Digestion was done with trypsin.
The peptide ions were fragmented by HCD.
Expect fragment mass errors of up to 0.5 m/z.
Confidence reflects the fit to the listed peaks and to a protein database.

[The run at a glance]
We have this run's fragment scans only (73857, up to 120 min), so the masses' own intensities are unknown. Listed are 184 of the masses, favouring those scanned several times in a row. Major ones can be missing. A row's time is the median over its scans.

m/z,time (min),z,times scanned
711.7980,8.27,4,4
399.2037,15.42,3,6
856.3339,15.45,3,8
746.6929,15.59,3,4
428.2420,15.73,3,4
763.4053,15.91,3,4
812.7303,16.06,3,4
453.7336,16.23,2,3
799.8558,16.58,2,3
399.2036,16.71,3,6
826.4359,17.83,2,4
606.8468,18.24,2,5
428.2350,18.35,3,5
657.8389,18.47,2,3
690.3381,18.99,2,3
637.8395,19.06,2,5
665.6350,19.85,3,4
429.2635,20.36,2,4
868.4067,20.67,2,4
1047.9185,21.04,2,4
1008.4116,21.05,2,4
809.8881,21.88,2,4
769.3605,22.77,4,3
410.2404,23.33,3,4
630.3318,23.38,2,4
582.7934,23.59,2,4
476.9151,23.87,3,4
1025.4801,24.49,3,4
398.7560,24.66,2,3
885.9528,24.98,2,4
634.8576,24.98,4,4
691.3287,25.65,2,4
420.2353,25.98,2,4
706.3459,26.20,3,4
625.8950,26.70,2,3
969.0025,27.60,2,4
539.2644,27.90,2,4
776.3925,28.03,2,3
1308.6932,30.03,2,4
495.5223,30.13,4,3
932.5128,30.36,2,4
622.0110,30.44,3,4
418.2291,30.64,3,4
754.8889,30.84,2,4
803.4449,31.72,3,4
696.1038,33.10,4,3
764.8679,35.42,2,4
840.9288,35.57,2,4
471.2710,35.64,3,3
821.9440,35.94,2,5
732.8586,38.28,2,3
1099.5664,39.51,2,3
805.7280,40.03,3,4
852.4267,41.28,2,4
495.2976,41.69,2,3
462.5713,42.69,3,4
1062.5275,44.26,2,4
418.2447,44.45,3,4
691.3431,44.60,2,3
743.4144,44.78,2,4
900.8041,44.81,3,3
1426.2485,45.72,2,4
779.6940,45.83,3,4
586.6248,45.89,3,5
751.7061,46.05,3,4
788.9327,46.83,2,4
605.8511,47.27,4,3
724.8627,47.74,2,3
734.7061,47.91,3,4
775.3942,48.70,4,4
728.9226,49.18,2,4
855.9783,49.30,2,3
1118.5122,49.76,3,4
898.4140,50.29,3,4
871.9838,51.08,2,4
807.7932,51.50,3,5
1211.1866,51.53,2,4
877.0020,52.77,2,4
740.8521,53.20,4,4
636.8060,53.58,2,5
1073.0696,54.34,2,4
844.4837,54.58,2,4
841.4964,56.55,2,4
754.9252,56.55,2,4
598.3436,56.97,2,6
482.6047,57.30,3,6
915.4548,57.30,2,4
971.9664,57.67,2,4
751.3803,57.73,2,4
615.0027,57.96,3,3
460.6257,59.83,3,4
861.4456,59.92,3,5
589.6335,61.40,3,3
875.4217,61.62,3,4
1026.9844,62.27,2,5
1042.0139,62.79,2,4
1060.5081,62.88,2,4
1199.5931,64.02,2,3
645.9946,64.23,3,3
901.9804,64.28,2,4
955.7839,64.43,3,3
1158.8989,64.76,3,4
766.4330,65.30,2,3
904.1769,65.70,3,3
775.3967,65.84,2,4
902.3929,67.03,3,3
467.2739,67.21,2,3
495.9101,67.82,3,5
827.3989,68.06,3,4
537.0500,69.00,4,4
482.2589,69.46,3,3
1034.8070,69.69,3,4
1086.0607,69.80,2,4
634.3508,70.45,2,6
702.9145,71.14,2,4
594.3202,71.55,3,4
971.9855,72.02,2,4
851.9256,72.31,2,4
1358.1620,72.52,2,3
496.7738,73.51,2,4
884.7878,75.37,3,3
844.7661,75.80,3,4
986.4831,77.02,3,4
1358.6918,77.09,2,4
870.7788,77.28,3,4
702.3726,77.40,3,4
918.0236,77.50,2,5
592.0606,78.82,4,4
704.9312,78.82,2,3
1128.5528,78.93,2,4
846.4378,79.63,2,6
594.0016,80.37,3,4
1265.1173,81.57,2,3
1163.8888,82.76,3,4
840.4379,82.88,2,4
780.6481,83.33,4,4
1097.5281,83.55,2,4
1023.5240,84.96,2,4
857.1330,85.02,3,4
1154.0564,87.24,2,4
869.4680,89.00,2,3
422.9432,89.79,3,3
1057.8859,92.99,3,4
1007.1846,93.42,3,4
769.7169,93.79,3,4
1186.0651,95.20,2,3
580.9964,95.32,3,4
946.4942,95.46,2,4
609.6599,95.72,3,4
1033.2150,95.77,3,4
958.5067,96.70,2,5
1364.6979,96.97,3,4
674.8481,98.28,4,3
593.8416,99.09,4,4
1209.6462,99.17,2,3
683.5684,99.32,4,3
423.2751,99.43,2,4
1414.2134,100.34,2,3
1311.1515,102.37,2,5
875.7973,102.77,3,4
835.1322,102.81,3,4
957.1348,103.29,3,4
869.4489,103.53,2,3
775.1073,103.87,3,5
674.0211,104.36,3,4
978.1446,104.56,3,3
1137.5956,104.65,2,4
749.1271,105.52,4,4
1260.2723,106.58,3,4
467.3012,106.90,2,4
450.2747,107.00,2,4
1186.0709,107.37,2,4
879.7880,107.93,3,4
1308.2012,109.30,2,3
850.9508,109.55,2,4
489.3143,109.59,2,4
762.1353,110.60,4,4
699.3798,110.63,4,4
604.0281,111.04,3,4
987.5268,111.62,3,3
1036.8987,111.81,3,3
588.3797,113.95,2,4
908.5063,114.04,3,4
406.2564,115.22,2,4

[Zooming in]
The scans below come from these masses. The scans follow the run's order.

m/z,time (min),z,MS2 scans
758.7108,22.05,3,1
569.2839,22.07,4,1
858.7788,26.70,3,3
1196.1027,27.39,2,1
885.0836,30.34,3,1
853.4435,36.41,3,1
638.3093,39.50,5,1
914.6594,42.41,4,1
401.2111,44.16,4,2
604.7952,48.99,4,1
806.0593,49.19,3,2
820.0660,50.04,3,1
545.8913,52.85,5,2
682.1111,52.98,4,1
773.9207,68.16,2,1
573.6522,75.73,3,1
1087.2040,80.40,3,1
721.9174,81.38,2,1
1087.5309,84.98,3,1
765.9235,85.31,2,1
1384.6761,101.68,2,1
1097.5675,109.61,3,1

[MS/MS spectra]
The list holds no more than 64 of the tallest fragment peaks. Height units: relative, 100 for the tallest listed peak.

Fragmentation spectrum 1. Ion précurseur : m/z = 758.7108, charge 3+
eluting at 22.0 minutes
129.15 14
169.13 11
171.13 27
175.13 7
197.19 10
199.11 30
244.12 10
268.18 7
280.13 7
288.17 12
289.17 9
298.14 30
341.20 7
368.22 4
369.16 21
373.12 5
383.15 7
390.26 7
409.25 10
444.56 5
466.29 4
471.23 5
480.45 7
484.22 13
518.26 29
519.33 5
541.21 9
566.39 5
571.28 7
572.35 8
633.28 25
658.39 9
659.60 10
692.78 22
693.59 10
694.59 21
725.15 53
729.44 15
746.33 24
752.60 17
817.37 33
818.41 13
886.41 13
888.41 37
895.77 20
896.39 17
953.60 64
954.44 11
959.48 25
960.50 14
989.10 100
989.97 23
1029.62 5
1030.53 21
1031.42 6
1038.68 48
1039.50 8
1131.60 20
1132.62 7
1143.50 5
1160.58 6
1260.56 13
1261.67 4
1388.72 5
Putative peptide: TPVADSEADKETAAAALDKTNR [0.99]
Labelled peaks: a2+ 171.13, y1+ 175.13, b2+ 199.11, b3-H2O+ 280.13, b3+ 298.14, a4+ 341.20, b4+ 369.16, y3-NH3+ 373.12, y3+ 390.26, y7++ 409.25, b5-H2O+ 466.29, y9++ 480.45, b5+ 484.22, y4+ 518.26, y4+ M+1 519.33, y11++ 566.39, b6+ 571.28, b11++ 572.35, y5+ 633.28, b13++ 658.39, y19+++ 659.60, y20+++ 692.78, y21+++ 725.15, b15++ 729.44, y6+ 746.33, y7+ 817.37, y7+ M+1 818.41, b9+ 886.41, y8+ 888.41, y17++ 895.77, y18++ 953.60, y9+ 959.48, y9+ M+1 960.50, y19++ 989.10, y20-H2O++ 1029.62, y10+ 1030.53, y10+ M+1 1031.42, y20++ 1038.68, y11+ 1131.60, y11+ M+1 1132.62, b11+ 1143.50, y12+ 1260.56, y12+ M+1 1261.67, y13+ 1388.72

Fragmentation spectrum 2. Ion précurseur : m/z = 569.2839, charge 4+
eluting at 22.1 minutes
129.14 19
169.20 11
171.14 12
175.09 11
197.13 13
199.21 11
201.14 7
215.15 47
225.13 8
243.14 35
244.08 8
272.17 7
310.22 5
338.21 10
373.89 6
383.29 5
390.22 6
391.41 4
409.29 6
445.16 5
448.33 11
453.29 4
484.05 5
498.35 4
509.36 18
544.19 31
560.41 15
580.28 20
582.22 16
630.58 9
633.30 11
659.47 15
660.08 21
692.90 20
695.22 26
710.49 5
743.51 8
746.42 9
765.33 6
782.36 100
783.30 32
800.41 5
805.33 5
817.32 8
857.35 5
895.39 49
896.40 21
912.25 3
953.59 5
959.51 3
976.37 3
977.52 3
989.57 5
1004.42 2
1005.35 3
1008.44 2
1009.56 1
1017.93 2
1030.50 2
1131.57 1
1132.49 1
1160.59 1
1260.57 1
Same neutral mass as scan 1, at another charge and at about the same time. Shared peaks include that scan's y7++, y9+, y10+, y11+, y12+, y18++, y19+++ and y20+++.
Putative peptide: TPVADSEADKETAAAALDKTNR [0.99]
Labelled peaks: a2+ 171.14, y1+ 175.09, b2+ 199.21, y2-NH3+ 272.17, y6++ 373.89, y3+ 390.22, y7++ 409.29, b5+ 484.05, y5+ 633.30, y19+++ 660.08, y20+++ 692.90, y13++ 695.22, y6+ 746.42, y7-NH3+ 800.41, y7+ 817.32, y18++ 953.59, y9+ 959.51, y10+ 1030.50, y11+ 1131.57, y12+ 1260.57

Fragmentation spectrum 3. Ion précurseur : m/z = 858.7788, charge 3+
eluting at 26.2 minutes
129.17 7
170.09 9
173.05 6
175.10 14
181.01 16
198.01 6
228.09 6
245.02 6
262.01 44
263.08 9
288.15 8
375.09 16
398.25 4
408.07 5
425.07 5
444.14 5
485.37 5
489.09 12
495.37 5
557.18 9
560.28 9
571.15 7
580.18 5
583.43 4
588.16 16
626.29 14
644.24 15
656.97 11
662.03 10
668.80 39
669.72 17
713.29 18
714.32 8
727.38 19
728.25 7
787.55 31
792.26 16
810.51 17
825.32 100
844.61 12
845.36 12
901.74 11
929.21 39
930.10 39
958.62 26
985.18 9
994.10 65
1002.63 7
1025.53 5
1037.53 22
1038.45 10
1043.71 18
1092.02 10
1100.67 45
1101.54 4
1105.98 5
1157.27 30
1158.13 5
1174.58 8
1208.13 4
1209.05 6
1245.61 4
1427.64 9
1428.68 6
Putative peptide: NM(ox)INVALNN(deam)GTLQHPVKGVHTGSR [0.65]; alternatively NM(ox)INVALN(deam)NGTLQHPVKGVHTGSR [0.30]
Labelled peaks for the leading candidate: y1+ 175.10, b2+ or y2+ 262.01, b3+ 375.09, b4+ 489.09, y5+ 557.18, a5+ 560.28, b5-NH3+ 571.15, b11++ 580.18, b5+ 588.16, y7+ 713.29, y7+ M+1 714.32, y15++ 787.55, y17++ 901.74, y18++ 958.62, y19-H2O++ 985.18, y19++ 994.10, y10+ 1037.53, y10+ M+1 1038.45, y20++ 1043.71, y21-NH3++ or y21-H2O++ 1092.02, y21++ 1100.67, y22++ or b22++ 1157.27, y11+ 1174.58

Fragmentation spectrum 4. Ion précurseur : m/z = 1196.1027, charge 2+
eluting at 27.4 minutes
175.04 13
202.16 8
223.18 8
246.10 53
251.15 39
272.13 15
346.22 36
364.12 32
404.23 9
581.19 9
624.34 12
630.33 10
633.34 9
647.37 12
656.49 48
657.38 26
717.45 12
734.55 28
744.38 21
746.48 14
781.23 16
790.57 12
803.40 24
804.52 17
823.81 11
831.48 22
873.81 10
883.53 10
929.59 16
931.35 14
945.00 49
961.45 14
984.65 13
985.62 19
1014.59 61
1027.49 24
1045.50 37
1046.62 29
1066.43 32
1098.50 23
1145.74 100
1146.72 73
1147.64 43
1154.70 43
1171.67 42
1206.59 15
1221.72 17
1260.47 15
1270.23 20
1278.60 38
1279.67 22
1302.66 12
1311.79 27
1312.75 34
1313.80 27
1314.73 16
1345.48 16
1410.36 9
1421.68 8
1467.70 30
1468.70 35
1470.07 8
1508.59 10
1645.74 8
Putative peptide: HLLPSVVHYQQQGHSVGYDAR [0.99]
Labelled peaks: y1+ 175.04, a2+ 223.18, y2+ 246.10, b2+ 251.15, b3-H2O+ 346.22, b3+ 364.12, y5+ 581.19, b6+ 647.37, b13++ 744.38, b7+ 746.48, b8+ 883.53, y9+ 961.45, y18++ 1014.59, b11+ 1302.66, y12+ 1345.48, y13+ 1508.59, y14+ 1645.74

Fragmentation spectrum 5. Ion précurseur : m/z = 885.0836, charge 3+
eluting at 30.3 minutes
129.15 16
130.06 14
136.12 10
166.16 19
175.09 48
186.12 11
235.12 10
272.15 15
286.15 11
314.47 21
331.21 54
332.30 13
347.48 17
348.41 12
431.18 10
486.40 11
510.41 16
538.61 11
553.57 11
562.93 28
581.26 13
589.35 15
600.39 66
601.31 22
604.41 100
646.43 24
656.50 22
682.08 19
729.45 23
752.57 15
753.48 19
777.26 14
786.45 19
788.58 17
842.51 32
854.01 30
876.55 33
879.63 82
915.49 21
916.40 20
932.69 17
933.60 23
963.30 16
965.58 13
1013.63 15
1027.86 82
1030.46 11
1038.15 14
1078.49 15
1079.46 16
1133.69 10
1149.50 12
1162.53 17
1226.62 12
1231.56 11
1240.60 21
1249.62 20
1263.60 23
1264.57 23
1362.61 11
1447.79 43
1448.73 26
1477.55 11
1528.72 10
Putative peptide: AAEEQEALREFMAVMGTEEERAR [0.90]
Labelled peaks: y1+ 175.09, b3+ 272.15, y10++ 589.35, b7+ 729.45, b14++ 788.58, b8+ 842.51, b15++ 854.01, y16++ 963.30, y9+ 1078.49

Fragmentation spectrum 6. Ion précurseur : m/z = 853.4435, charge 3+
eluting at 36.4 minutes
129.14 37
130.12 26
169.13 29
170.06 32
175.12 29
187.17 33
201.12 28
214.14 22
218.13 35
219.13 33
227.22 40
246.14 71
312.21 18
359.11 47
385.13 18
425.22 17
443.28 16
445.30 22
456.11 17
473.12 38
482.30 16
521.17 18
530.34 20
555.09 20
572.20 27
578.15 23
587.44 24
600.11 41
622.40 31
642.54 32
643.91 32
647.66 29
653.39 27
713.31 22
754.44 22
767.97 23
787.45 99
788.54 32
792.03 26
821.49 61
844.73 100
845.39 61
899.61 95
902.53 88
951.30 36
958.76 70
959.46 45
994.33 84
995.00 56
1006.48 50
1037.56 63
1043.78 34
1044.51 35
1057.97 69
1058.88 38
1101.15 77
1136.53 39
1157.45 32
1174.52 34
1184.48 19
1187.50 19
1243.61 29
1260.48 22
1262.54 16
Putative peptide: NMINVALNN(deam)GTLQHPVKGVHTGSR [0.75]; alternatively NMINVALN(deam)NGTLQHPVKGVHTGSR [0.10]
Labelled peaks for the leading candidate: y1+ 175.12, a2+ 218.13, b2+ 246.14, b3+ 359.11, b4-NH3+ 456.11, b4+ 473.12, b5-NH3+ 555.09, b5+ 572.20, y7+ 713.31, y15++ 787.45, y16++ 844.73, y18++ 958.76, y19++ 994.33, y10+ 1037.56, y20++ 1043.78, y22++ 1157.45, y11+ 1174.52

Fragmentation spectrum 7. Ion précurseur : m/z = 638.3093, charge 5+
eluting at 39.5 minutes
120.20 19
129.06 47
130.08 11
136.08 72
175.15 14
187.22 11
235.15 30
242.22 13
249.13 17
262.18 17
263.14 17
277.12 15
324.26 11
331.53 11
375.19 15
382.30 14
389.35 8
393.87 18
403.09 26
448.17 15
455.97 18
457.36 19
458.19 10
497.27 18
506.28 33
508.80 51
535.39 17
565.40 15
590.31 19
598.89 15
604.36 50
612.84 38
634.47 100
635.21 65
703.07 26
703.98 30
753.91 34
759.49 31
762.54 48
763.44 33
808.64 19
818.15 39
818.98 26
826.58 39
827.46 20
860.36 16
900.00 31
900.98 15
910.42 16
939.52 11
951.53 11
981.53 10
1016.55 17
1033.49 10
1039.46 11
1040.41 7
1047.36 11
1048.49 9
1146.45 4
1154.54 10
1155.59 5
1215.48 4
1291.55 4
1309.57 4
Putative peptide: QPRPGEVHGEHYFFVNHDEFKEMISR via the M+2 peak [0.99]
Labelled peaks: immonium F 120.20, immonium Y 136.08, y1+ 175.15, y2+ 262.18, y3+ 375.19, b3+ 382.30, y7++ 455.97, y4+ 506.28, b11++ 612.84, prec-H2O^5 634.47, y5+ 635.21, y18+++ 762.54, y13++ 826.58, y14++ 900.00, y7+ 910.42, y15++ 981.53, b17++ 1016.55, y8+ 1039.46, y8+ M+1 1040.41, y9+ 1154.54, y9+ M+1 1155.59, y10+ 1291.55

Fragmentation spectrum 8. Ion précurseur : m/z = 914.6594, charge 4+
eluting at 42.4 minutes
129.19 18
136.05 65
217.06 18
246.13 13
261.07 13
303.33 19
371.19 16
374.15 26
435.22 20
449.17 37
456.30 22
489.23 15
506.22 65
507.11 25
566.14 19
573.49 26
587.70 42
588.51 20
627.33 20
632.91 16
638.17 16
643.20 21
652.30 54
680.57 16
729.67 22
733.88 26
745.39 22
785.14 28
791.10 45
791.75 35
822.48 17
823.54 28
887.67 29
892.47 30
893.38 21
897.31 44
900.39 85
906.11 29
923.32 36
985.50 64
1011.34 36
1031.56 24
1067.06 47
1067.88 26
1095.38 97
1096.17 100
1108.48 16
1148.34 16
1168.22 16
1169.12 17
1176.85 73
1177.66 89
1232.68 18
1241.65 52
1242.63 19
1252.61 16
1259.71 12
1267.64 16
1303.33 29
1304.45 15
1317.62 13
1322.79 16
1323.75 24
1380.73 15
Putative peptide: HTHDDYQNYEYGYSVSDRQQFVGEFTGERK [0.99]
Labelled peaks: immonium Y 136.05, b4++ 246.13, y2+ 303.33, b7++ 449.17, y4+ 489.23, b8++ 506.22, b9++ 587.70, b10++ 652.30, b11++ 733.88, y20+++ 785.14, b14++ 887.67, y15++ 892.47, b7+ 897.31, y8+ 923.32, y17++ 985.50, b8+ 1011.34, y18++ 1067.06, y19++ 1095.38, y20++ 1176.85, y21-H2O++ 1232.68, y21++ 1241.65, b10+ 1303.33, b10+ M+1 1304.45, b21++ 1317.62

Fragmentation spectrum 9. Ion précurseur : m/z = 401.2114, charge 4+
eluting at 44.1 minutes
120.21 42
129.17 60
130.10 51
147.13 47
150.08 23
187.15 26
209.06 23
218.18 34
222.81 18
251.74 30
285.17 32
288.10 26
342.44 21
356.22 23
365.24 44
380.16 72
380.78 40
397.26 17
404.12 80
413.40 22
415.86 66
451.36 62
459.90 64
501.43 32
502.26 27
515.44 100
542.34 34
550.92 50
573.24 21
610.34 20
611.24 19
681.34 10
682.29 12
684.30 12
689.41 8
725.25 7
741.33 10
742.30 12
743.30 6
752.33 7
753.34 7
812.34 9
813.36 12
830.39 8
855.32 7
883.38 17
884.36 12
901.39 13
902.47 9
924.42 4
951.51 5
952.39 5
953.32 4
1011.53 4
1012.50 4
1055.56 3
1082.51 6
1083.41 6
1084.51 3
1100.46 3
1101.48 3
Putative peptide: (carb)-MIRISDAAQAHFAK [0.90]
Labelled peaks: immonium F 120.21, y1-H2O+ 129.17, y1+ 147.13, y2+ 218.18, b3++ 222.81, y4++ 251.74, b2+ 288.10, y3+ 365.24, b6++ 380.16, b11+++ or y8-H2O++ 413.40, b7++ 415.86, b8++ 451.36, y4+ 502.26, b9++ 515.44, b10++ 550.92, y5+ 573.24, b11-H2O++ 610.34, b6-H2O+ 741.33, b6-NH3+ 742.30, b6-NH3+ M+1 743.30, b7-NH3+ 813.36, b7+ 830.39, b8+ 901.39, b8+ M+1 902.47, b9-H2O+ 1011.53, b10-H2O+ 1082.51, b10+ 1100.46

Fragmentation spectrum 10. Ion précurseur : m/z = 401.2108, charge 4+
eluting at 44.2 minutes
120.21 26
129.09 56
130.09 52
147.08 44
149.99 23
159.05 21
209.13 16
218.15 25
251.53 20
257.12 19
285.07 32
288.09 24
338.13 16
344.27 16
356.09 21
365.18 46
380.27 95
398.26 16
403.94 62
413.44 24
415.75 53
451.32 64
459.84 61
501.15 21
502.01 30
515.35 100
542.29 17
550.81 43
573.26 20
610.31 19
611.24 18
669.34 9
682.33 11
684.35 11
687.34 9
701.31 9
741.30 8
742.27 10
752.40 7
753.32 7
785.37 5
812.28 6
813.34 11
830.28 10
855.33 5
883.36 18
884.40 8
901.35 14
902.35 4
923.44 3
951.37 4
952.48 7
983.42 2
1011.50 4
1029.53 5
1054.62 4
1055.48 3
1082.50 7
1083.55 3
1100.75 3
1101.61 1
Same precursor as scan 9 and at about the same time. Shared peaks include scan 9's b8++, b9++, b10++, y1+, y2+, y3+, y4++ and y5+.
Putative peptide: (carb)-MIRISDAAQAHFAK [0.85]
Labelled peaks: y1-H2O+ 129.09, y1+ 147.08, y2+ 218.15, y4++ 251.53, b2+ 288.09, y3+ 365.18, b6++ 380.27, b7++ 415.75, b8++ 451.32, b9++ 515.35, b10++ 550.81, y5+ 573.26, b11-H2O++ 610.31, y6+ 701.31, b6-H2O+ 741.30, b6-NH3+ 742.27, b7-H2O+ 812.28, b7-NH3+ 813.34, b7+ 830.28, b8-H2O+ 883.36, b8-H2O+ M+1 884.40, b8+ 901.35, b8+ M+1 902.35, b9-H2O+ 1011.50, b9+ 1029.53, b10-H2O+ 1082.50, b10-H2O+ M+1 1083.55

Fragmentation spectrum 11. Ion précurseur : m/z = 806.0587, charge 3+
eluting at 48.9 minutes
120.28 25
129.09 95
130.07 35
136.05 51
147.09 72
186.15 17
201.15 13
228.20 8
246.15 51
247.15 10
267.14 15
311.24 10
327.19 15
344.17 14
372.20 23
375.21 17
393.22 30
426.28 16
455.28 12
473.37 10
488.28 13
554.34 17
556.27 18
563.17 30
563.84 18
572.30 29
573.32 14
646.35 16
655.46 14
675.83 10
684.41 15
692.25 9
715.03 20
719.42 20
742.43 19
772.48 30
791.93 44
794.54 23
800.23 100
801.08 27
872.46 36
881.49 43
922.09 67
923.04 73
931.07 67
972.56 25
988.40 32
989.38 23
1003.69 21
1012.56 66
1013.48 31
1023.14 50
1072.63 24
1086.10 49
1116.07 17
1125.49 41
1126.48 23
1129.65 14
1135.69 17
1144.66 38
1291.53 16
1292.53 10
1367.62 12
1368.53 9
Putative peptide: KGSVTVFDSQGNAHDMSVYFVK [0.99]
Labelled peaks: y1-H2O+ 129.09, immonium Y 136.05, y1+ 147.09, b2+ 186.15, y2-H2O+ or b5-H2O++ 228.20, y2+ 246.15, a4+ 344.17, b4+ 372.20, y3-H2O+ 375.21, y3+ 393.22, b5-H2O+ 455.28, b5+ 473.37, y4+ 556.27, y9++ 563.17, b6+ 572.30, b6+ M+1 573.32, b13++ 646.35, y5+ 655.46, y12++ 684.41, b14++ 715.03, b7+ 719.42, y6+ 742.43, b15++ 772.48, y14++ 791.93, prec-H2O+++ 800.23, b17-H2O++ 872.46, b17++ 881.49, y16++ 923.04, b18++ 931.07, y17++ 972.56, y8+ 988.40, y8+ M+1 989.38, b19++ 1012.56, y18++ 1023.14, y19++ 1072.63, b20++ 1086.10, y20++ 1116.07, y9+ 1125.49, y9+ M+1 1126.48, b21++ or y21-H2O++ 1135.69, y21++ 1144.66, b13+ 1291.53, b13+ M+1 1292.53, y12+ 1367.62, y12+ M+1 1368.53

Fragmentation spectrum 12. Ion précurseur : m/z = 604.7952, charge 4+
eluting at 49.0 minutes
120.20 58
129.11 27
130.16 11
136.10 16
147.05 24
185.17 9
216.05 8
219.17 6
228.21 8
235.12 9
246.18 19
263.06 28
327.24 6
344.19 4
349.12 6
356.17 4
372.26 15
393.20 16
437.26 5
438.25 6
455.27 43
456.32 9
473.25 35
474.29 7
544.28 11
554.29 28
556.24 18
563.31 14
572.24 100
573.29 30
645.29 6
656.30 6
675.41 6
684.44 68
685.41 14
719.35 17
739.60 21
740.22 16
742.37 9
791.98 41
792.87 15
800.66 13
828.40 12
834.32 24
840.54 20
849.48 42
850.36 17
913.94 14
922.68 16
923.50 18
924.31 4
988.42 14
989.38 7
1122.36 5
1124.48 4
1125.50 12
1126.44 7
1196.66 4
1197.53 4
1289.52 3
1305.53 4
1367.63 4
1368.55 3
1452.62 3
The same neutral mass as scan 11, at another charge and at about the same time. Shared peaks include that scan's y4+, y6+, y8+, y9+, y9++, y12+, y12++ and y14++.
Putative peptide: KGSVTVFDSQGNAHDMSVYFVK [0.99]
Labelled peaks: immonium F 120.20, y1-H2O+ 129.11, immonium Y 136.10, y1+ 147.05, y2+ 246.18, a4+ 344.19, b4+ 372.26, y3+ 393.20, y7++ 437.26, b5-H2O+ 455.27, b5-H2O+ M+1 456.32, b5+ 473.25, b5+ M+1 474.29, a6+ 544.28, y4+ 556.24, y9++ 563.31, b6+ 572.24, b6+ M+1 573.29, y11++ 656.30, y12++ 684.44, b7+ 719.35, y6+ 742.37, y14++ 791.98, b8+ 834.32, y15-H2O++ 840.54, y15++ 849.48, y16-H2O++ 913.94, y16++ or b18-NH3++ 922.68, y8+ 988.42, y8+ M+1 989.38, y9+ 1125.50, y10+ 1196.66, y12+ 1367.63, y12+ M+1 1368.55

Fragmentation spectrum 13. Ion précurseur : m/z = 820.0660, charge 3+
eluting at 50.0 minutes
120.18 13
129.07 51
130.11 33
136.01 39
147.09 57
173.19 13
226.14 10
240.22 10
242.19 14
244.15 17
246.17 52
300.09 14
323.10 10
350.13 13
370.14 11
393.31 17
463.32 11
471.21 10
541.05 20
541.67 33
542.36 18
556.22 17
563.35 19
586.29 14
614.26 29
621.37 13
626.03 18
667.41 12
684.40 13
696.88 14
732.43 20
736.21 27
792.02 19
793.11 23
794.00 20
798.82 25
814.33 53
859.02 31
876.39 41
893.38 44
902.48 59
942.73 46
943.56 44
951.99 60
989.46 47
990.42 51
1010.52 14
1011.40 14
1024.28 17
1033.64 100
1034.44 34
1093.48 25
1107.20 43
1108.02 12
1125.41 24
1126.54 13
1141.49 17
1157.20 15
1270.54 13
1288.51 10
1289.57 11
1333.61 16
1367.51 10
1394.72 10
Putative peptide: unassigned

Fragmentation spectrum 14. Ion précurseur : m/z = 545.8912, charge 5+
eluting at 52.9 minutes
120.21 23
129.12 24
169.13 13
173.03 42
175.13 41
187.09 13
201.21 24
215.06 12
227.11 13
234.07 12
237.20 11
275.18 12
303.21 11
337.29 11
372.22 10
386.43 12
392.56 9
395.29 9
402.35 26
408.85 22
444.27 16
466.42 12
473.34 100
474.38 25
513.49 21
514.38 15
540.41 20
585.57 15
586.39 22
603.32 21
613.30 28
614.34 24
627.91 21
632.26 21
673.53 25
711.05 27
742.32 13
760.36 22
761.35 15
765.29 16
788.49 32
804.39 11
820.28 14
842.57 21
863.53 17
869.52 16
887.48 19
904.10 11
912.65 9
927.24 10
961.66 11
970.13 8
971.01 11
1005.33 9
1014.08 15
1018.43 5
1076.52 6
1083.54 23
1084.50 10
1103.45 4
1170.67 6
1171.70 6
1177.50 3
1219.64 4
Putative peptide: ISN(deam)GEGVERVFQTHSPVVDSIAVKR [0.50]; alternatively ISNGEGVER(cit)VFQTHSPVVDSIAVKR [0.35]; alternatively ISNGEGVERVFQ(deam)THSPVVDSIAVKR [0.10]
Labelled peaks for the leading candidate: immonium F 120.21, a2+ 173.03, y1+ 175.13, b2+ 201.21, y4++ 237.20, y2+ 303.21, y6++ 337.29, y3+ 402.35, y8++ 444.27, y4+ 473.34, y4+ M+1 474.38, y5+ 586.39, y6+ 673.53, y20+++ 742.32, y7+ 788.49, y22+++ 804.39, y15++ or y23+++ 842.57, y8-H2O+ 869.52, y8+ 887.48, y17++ 970.13, y10+ 1083.54, y10+ M+1 1084.50, y11+ 1170.67, y11+ M+1 1171.70, y21++ 1177.50

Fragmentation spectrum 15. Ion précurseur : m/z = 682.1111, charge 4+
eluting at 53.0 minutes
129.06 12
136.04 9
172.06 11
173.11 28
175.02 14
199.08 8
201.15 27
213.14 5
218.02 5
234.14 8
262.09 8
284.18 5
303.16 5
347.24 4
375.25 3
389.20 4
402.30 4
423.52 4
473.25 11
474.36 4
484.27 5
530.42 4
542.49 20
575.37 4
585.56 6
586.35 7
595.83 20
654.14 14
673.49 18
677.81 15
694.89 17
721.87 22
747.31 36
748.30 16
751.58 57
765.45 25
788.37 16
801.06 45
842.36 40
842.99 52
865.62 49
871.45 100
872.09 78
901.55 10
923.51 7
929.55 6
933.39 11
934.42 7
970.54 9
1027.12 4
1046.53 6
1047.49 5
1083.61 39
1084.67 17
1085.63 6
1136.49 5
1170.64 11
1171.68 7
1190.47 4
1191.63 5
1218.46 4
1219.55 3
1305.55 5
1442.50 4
Putative peptide: ISNGEGVERVFQ(deam)THSPVVDSIAVKR [0.45]; alternatively ISN(deam)GEGVERVFQTHSPVVDSIAVKR [0.35]; alternatively ISNGEGVER(cit)VFQTHSPVVDSIAVKR [0.15]
Labelled peaks for the leading candidate: a2+ 173.11, y1+ 175.02, b2+ 201.15, y2+ 303.16, y3+ 402.30, y4+ 473.25, y4+ M+1 474.36, b5-NH3+ 484.27, y10++ or b15-H2O+++ 542.49, y5+ 586.35, y12++ 654.14, y6+ 673.49, prec-H2O++++ 677.81, b21+++ 751.58, y7+ 788.37, y15++ 842.99, y24-H2O+++ 865.62, y24+++ 871.45, y17++ 970.54, b19++ 1027.12, y10+ 1083.61, y11+ 1170.64, y11+ M+1 1171.68

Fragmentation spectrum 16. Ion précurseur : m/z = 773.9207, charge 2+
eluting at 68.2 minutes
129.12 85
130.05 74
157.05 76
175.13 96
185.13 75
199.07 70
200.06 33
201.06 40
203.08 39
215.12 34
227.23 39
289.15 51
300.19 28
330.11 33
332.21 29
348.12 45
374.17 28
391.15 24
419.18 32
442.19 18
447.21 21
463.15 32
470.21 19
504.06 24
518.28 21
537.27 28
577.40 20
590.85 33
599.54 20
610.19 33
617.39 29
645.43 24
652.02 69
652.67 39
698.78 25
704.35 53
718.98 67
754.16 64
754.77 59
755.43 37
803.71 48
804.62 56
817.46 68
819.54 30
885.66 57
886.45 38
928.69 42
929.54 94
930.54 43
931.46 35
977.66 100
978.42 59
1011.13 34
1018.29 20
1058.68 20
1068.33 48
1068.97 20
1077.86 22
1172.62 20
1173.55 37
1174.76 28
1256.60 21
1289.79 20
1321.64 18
Putative peptide: LIM(ox)DQIILQMGQK [0.99]
Labelled peaks: y1-H2O+ 129.12, a2+ 199.07, b2+ 227.23, y3+ 332.21, b3+ 374.17, y4+ 463.15, b5+ 617.39, y6+ 704.35, y7+ 817.46, y8+ 930.54, y9+ 1058.68, y10+ 1173.55

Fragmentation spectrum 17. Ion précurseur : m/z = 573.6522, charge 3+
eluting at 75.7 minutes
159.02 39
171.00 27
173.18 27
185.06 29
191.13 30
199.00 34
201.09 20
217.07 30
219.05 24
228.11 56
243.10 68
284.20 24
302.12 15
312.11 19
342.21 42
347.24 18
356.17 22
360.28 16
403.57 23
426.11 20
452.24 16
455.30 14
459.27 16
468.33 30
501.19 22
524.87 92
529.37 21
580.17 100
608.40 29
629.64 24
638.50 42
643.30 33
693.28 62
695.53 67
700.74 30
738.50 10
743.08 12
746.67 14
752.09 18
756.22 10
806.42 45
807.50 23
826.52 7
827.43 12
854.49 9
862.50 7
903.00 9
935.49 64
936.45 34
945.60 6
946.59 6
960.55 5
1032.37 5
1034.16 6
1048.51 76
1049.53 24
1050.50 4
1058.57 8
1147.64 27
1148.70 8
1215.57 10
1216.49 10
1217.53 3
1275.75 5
Putative peptide: ESINQVIELLGYKGR [0.99]
Labelled peaks: b2-H2O+ 199.00, b2+ 217.07, a3+ 302.12, b3-H2O+ 312.11, y3-H2O+ 342.21, y6++ 347.24, y3+ 360.28, y7++ 403.57, b4-H2O+ or y11+++ 426.11, y8-H2O++ 459.27, y8++ 468.33, y9++ 524.87, y5+ 580.17, y11++ 638.50, a6+ 643.30, y6+ 693.28, y12++ 695.53, y13-H2O++ 743.08, y13++ 752.09, y7+ 806.42, y7+ M+1 807.50, y8+ 935.49, y8+ M+1 936.45, y9+ 1048.51, y9+ M+1 1049.53, y10+ 1147.64, y10+ M+1 1148.70, y11+ 1275.75

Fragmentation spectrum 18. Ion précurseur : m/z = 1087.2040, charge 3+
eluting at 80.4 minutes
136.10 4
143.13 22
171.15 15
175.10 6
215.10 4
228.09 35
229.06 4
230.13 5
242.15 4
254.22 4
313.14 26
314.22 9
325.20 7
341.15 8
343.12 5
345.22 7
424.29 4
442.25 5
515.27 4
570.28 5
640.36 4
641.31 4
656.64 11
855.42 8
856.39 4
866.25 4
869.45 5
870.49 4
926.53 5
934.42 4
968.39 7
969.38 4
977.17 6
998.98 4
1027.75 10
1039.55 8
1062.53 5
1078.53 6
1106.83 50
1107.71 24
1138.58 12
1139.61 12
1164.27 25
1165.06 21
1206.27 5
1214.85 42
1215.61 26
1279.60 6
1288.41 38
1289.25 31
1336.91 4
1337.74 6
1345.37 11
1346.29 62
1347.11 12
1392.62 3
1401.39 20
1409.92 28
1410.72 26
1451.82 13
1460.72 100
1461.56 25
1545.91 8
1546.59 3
Putative peptide: VAGITQDFTDGTTTNTGRGLDVAISQNGFFR [0.99]
Labelled peaks: a2+ 143.13, b2+ 171.15, y1+ 175.10, b3+ 228.09, a4+ 313.14, b4+ 341.15, b5-H2O+ 424.29, b5+ 442.25, b6+ 570.28, y5+ 640.36, y7+ 855.42, y7+ M+1 856.39, y16++ 869.45, y17++ 926.53, y18++ 977.17, y19++ 1027.75, y9+ 1039.55, y21++ 1106.83, y10+ 1138.58, y22++ 1164.27, y23++ 1214.85, y24++ 1288.41, y25++ 1345.37, y26++ 1409.92

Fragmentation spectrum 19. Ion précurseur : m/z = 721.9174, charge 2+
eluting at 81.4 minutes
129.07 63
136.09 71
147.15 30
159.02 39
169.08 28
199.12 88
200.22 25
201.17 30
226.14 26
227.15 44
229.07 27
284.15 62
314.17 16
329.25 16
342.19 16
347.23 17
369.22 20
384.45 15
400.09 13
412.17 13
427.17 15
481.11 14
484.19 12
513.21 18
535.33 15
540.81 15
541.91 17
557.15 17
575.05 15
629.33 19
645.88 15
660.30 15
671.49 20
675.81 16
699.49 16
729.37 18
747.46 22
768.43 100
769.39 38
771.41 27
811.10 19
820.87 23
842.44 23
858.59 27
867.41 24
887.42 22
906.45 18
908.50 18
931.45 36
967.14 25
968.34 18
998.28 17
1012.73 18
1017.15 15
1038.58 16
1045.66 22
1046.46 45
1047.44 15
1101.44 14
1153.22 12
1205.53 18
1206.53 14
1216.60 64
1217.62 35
Putative peptide: LLGLDYPGGPLLSK [0.99]
Labelled peaks: y1-H2O+ 129.07, immonium Y 136.09, y1+ 147.15, a2+ 199.12, b2+ 227.15, b3+ 284.15, y3+ 347.23, a4+ 369.22, a5+ 484.19, y7+ 671.49, y8+ 768.43, y8+ M+1 769.39, y9+ 931.45, y10+ 1046.46, y10+ M+1 1047.44, y12+ 1216.60, y12+ M+1 1217.62

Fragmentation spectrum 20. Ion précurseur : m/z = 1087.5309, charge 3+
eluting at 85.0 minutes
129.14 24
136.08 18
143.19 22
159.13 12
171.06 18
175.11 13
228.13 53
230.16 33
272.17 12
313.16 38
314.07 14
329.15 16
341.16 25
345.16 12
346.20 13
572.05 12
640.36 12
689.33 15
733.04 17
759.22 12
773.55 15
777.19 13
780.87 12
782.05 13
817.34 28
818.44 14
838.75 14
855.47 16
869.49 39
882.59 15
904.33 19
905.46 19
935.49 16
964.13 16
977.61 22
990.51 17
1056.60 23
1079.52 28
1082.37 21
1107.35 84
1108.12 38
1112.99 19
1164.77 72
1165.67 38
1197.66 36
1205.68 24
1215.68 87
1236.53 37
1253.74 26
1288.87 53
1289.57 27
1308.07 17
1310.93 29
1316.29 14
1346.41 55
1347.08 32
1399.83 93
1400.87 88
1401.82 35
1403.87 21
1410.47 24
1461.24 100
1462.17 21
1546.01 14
Compared with scan 18, this peptide measures about 0.98 Da heavier. Recurring here: that scan's b4+, y1+, y5+, y7+, y16++, y18++, y22++ and y24++.
Putative peptide: VAGITQDFTDGTTTN(deam)TGRGLDVAISQNGFFR [0.95]
Labelled peaks: a2+ 143.19, b2+ 171.06, y1+ 175.11, b3+ 228.13, b4+ 341.16, y5+ 640.36, y7+ 855.47, y16++ 869.49, y18++ 977.61, y21++ 1107.35, y22++ 1164.77, y11+ 1253.74, y24++ 1288.87, b13-H2O+ 1289.57, y25++ 1346.41, y26++ 1410.47, y29++ 1546.01

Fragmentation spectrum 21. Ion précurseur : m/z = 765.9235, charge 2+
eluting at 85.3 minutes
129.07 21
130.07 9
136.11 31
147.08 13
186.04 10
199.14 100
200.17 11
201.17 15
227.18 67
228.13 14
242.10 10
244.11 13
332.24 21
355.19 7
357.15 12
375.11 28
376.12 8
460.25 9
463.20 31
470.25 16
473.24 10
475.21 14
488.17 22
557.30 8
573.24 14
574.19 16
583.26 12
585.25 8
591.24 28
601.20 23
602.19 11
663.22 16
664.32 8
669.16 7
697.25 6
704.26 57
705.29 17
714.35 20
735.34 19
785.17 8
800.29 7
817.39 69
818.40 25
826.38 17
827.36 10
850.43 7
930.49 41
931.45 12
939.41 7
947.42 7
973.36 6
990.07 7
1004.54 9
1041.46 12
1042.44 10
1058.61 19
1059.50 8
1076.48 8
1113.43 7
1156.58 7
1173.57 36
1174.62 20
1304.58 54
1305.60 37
Against scan 16, this peptide measures about 15.99 Da lighter. Shared peaks include scan 16's b2+, y3+, y4+, y6+, y7+, y8+, y9+ and y10+. Moved by the same mass: that scan's b5+ to 601.20.
Putative peptide: LIMDQIILQMGQK [0.99]
Labelled peaks: y1-H2O+ 129.07, y1+ 147.08, a2+ 199.14, b2+ 227.18, y3+ 332.24, y4+ 463.20, b4+ 473.24, a5+ or y5-H2O+ 573.24, y5-NH3+ 574.19, b5-H2O+ 583.26, y5+ 591.24, b5+ 601.20, b5+ M+1 602.19, b6-NH3+ 697.25, y6+ 704.26, y6+ M+1 705.29, b6+ 714.35, y7-NH3+ 800.29, y7+ 817.39, y7+ M+1 818.40, y8+ 930.49, y8+ M+1 931.45, y9+ 1058.61, y9+ M+1 1059.50, y10-NH3+ 1156.58, y10+ 1173.57, y10+ M+1 1174.62, y11+ 1304.58, y11+ M+1 1305.60

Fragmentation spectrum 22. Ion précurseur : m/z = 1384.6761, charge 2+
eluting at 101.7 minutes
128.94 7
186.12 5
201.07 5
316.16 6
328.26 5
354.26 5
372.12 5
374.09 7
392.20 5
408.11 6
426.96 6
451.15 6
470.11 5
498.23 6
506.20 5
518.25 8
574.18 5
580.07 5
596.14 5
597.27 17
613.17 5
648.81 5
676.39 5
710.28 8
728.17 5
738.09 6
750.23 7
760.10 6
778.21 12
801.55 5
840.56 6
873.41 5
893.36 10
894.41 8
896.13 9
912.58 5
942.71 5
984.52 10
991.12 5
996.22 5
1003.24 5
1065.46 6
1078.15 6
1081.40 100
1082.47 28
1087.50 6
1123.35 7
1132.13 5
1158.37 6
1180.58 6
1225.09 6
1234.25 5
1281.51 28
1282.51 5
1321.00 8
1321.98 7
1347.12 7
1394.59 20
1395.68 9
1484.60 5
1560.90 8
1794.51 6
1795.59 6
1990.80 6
Putative peptide: AEDYLGEPVTEAVITVPAYFNDAQR [0.99]
Labelled peaks: b2+ 201.07, y3+ 374.09, a4+ 451.15, b5-H2O+ 574.18, b7-H2O+ 760.10, b7+ 778.21, y8+ 984.52, y9+ 1081.40, y9+ M+1 1082.47, y10+ 1180.58, y11+ 1281.51, y11+ M+1 1282.51, y12+ 1394.59, y12+ M+1 1395.68

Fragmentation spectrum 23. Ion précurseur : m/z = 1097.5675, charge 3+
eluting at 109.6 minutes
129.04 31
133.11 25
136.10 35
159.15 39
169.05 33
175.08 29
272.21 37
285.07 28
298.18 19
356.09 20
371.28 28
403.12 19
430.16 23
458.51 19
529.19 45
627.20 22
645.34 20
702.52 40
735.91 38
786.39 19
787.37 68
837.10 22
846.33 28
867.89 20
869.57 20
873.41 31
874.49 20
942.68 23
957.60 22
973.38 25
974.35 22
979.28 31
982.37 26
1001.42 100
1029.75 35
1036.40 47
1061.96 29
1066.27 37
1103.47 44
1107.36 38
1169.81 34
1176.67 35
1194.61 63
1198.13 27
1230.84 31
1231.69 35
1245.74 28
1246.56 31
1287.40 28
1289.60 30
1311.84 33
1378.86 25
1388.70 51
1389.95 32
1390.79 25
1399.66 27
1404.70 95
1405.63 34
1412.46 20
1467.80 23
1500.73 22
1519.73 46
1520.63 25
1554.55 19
Putative peptide: SVSSSLSDARDALVNAVVDPLSAYSSAVASVPR [0.99]
Labelled peaks: immonium Y 136.10, a2+ 159.15, b2-H2O+ 169.05, y1+ 175.08, y2+ 272.21, y3+ 371.28, b5-H2O+ 430.16, y5+ 529.19, b13++ 645.34, y8+ 786.39, b16++ 787.37, b17++ 837.10, y9+ 873.41, y9+ M+1 874.49, b10-NH3+ 973.38, y20++ 1001.42, y10+ 1036.40, y11+ 1107.36, b12+ 1176.67, y12+ 1194.61, b13+ 1289.60, b14+ 1388.70, y14+ 1404.70, y14+ M+1 1405.63, y15+ 1519.73, y15+ M+1 1520.63

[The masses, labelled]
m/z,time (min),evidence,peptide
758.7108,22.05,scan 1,TPVADSEADKETAAAALDKTNR
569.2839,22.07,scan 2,TPVADSEADKETAAAALDKTNR
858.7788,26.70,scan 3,NM(ox)INVALNN(deam)GTLQHPVKGVHTGSR (site uncertain)
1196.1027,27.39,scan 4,HLLPSVVHYQQQGHSVGYDAR
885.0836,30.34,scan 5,AAEEQEALREFMAVMGTEEERAR
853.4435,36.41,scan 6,NMINVALNN(deam)GTLQHPVKGVHTGSR (site uncertain)
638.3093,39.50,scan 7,QPRPGEVHGEHYFFVNHDEFKEMISR via the M+2 peak
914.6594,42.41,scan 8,HTHDDYQNYEYGYSVSDRQQFVGEFTGERK
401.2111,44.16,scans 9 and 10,(carb)-MIRISDAAQAHFAK
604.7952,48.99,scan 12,KGSVTVFDSQGNAHDMSVYFVK
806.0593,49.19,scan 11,KGSVTVFDSQGNAHDMSVYFVK
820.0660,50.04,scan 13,unknown
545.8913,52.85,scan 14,ISN(deam)GEGVERVFQTHSPVVDSIAVKR (site uncertain)
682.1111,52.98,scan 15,ISNGEGVERVFQ(deam)THSPVVDSIAVKR (site uncertain)
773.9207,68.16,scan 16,LIM(ox)DQIILQMGQK
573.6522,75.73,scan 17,ESINQVIELLGYKGR
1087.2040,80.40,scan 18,VAGITQDFTDGTTTNTGRGLDVAISQNGFFR
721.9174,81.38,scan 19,LLGLDYPGGPLLSK
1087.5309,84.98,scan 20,VAGITQDFTDGTTTN(deam)TGRGLDVAISQNGFFR
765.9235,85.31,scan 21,LIMDQIILQMGQK
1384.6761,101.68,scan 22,AEDYLGEPVTEAVITVPAYFNDAQR
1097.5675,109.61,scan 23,SVSSSLSDARDALVNAVVDPLSAYSSAVASVPR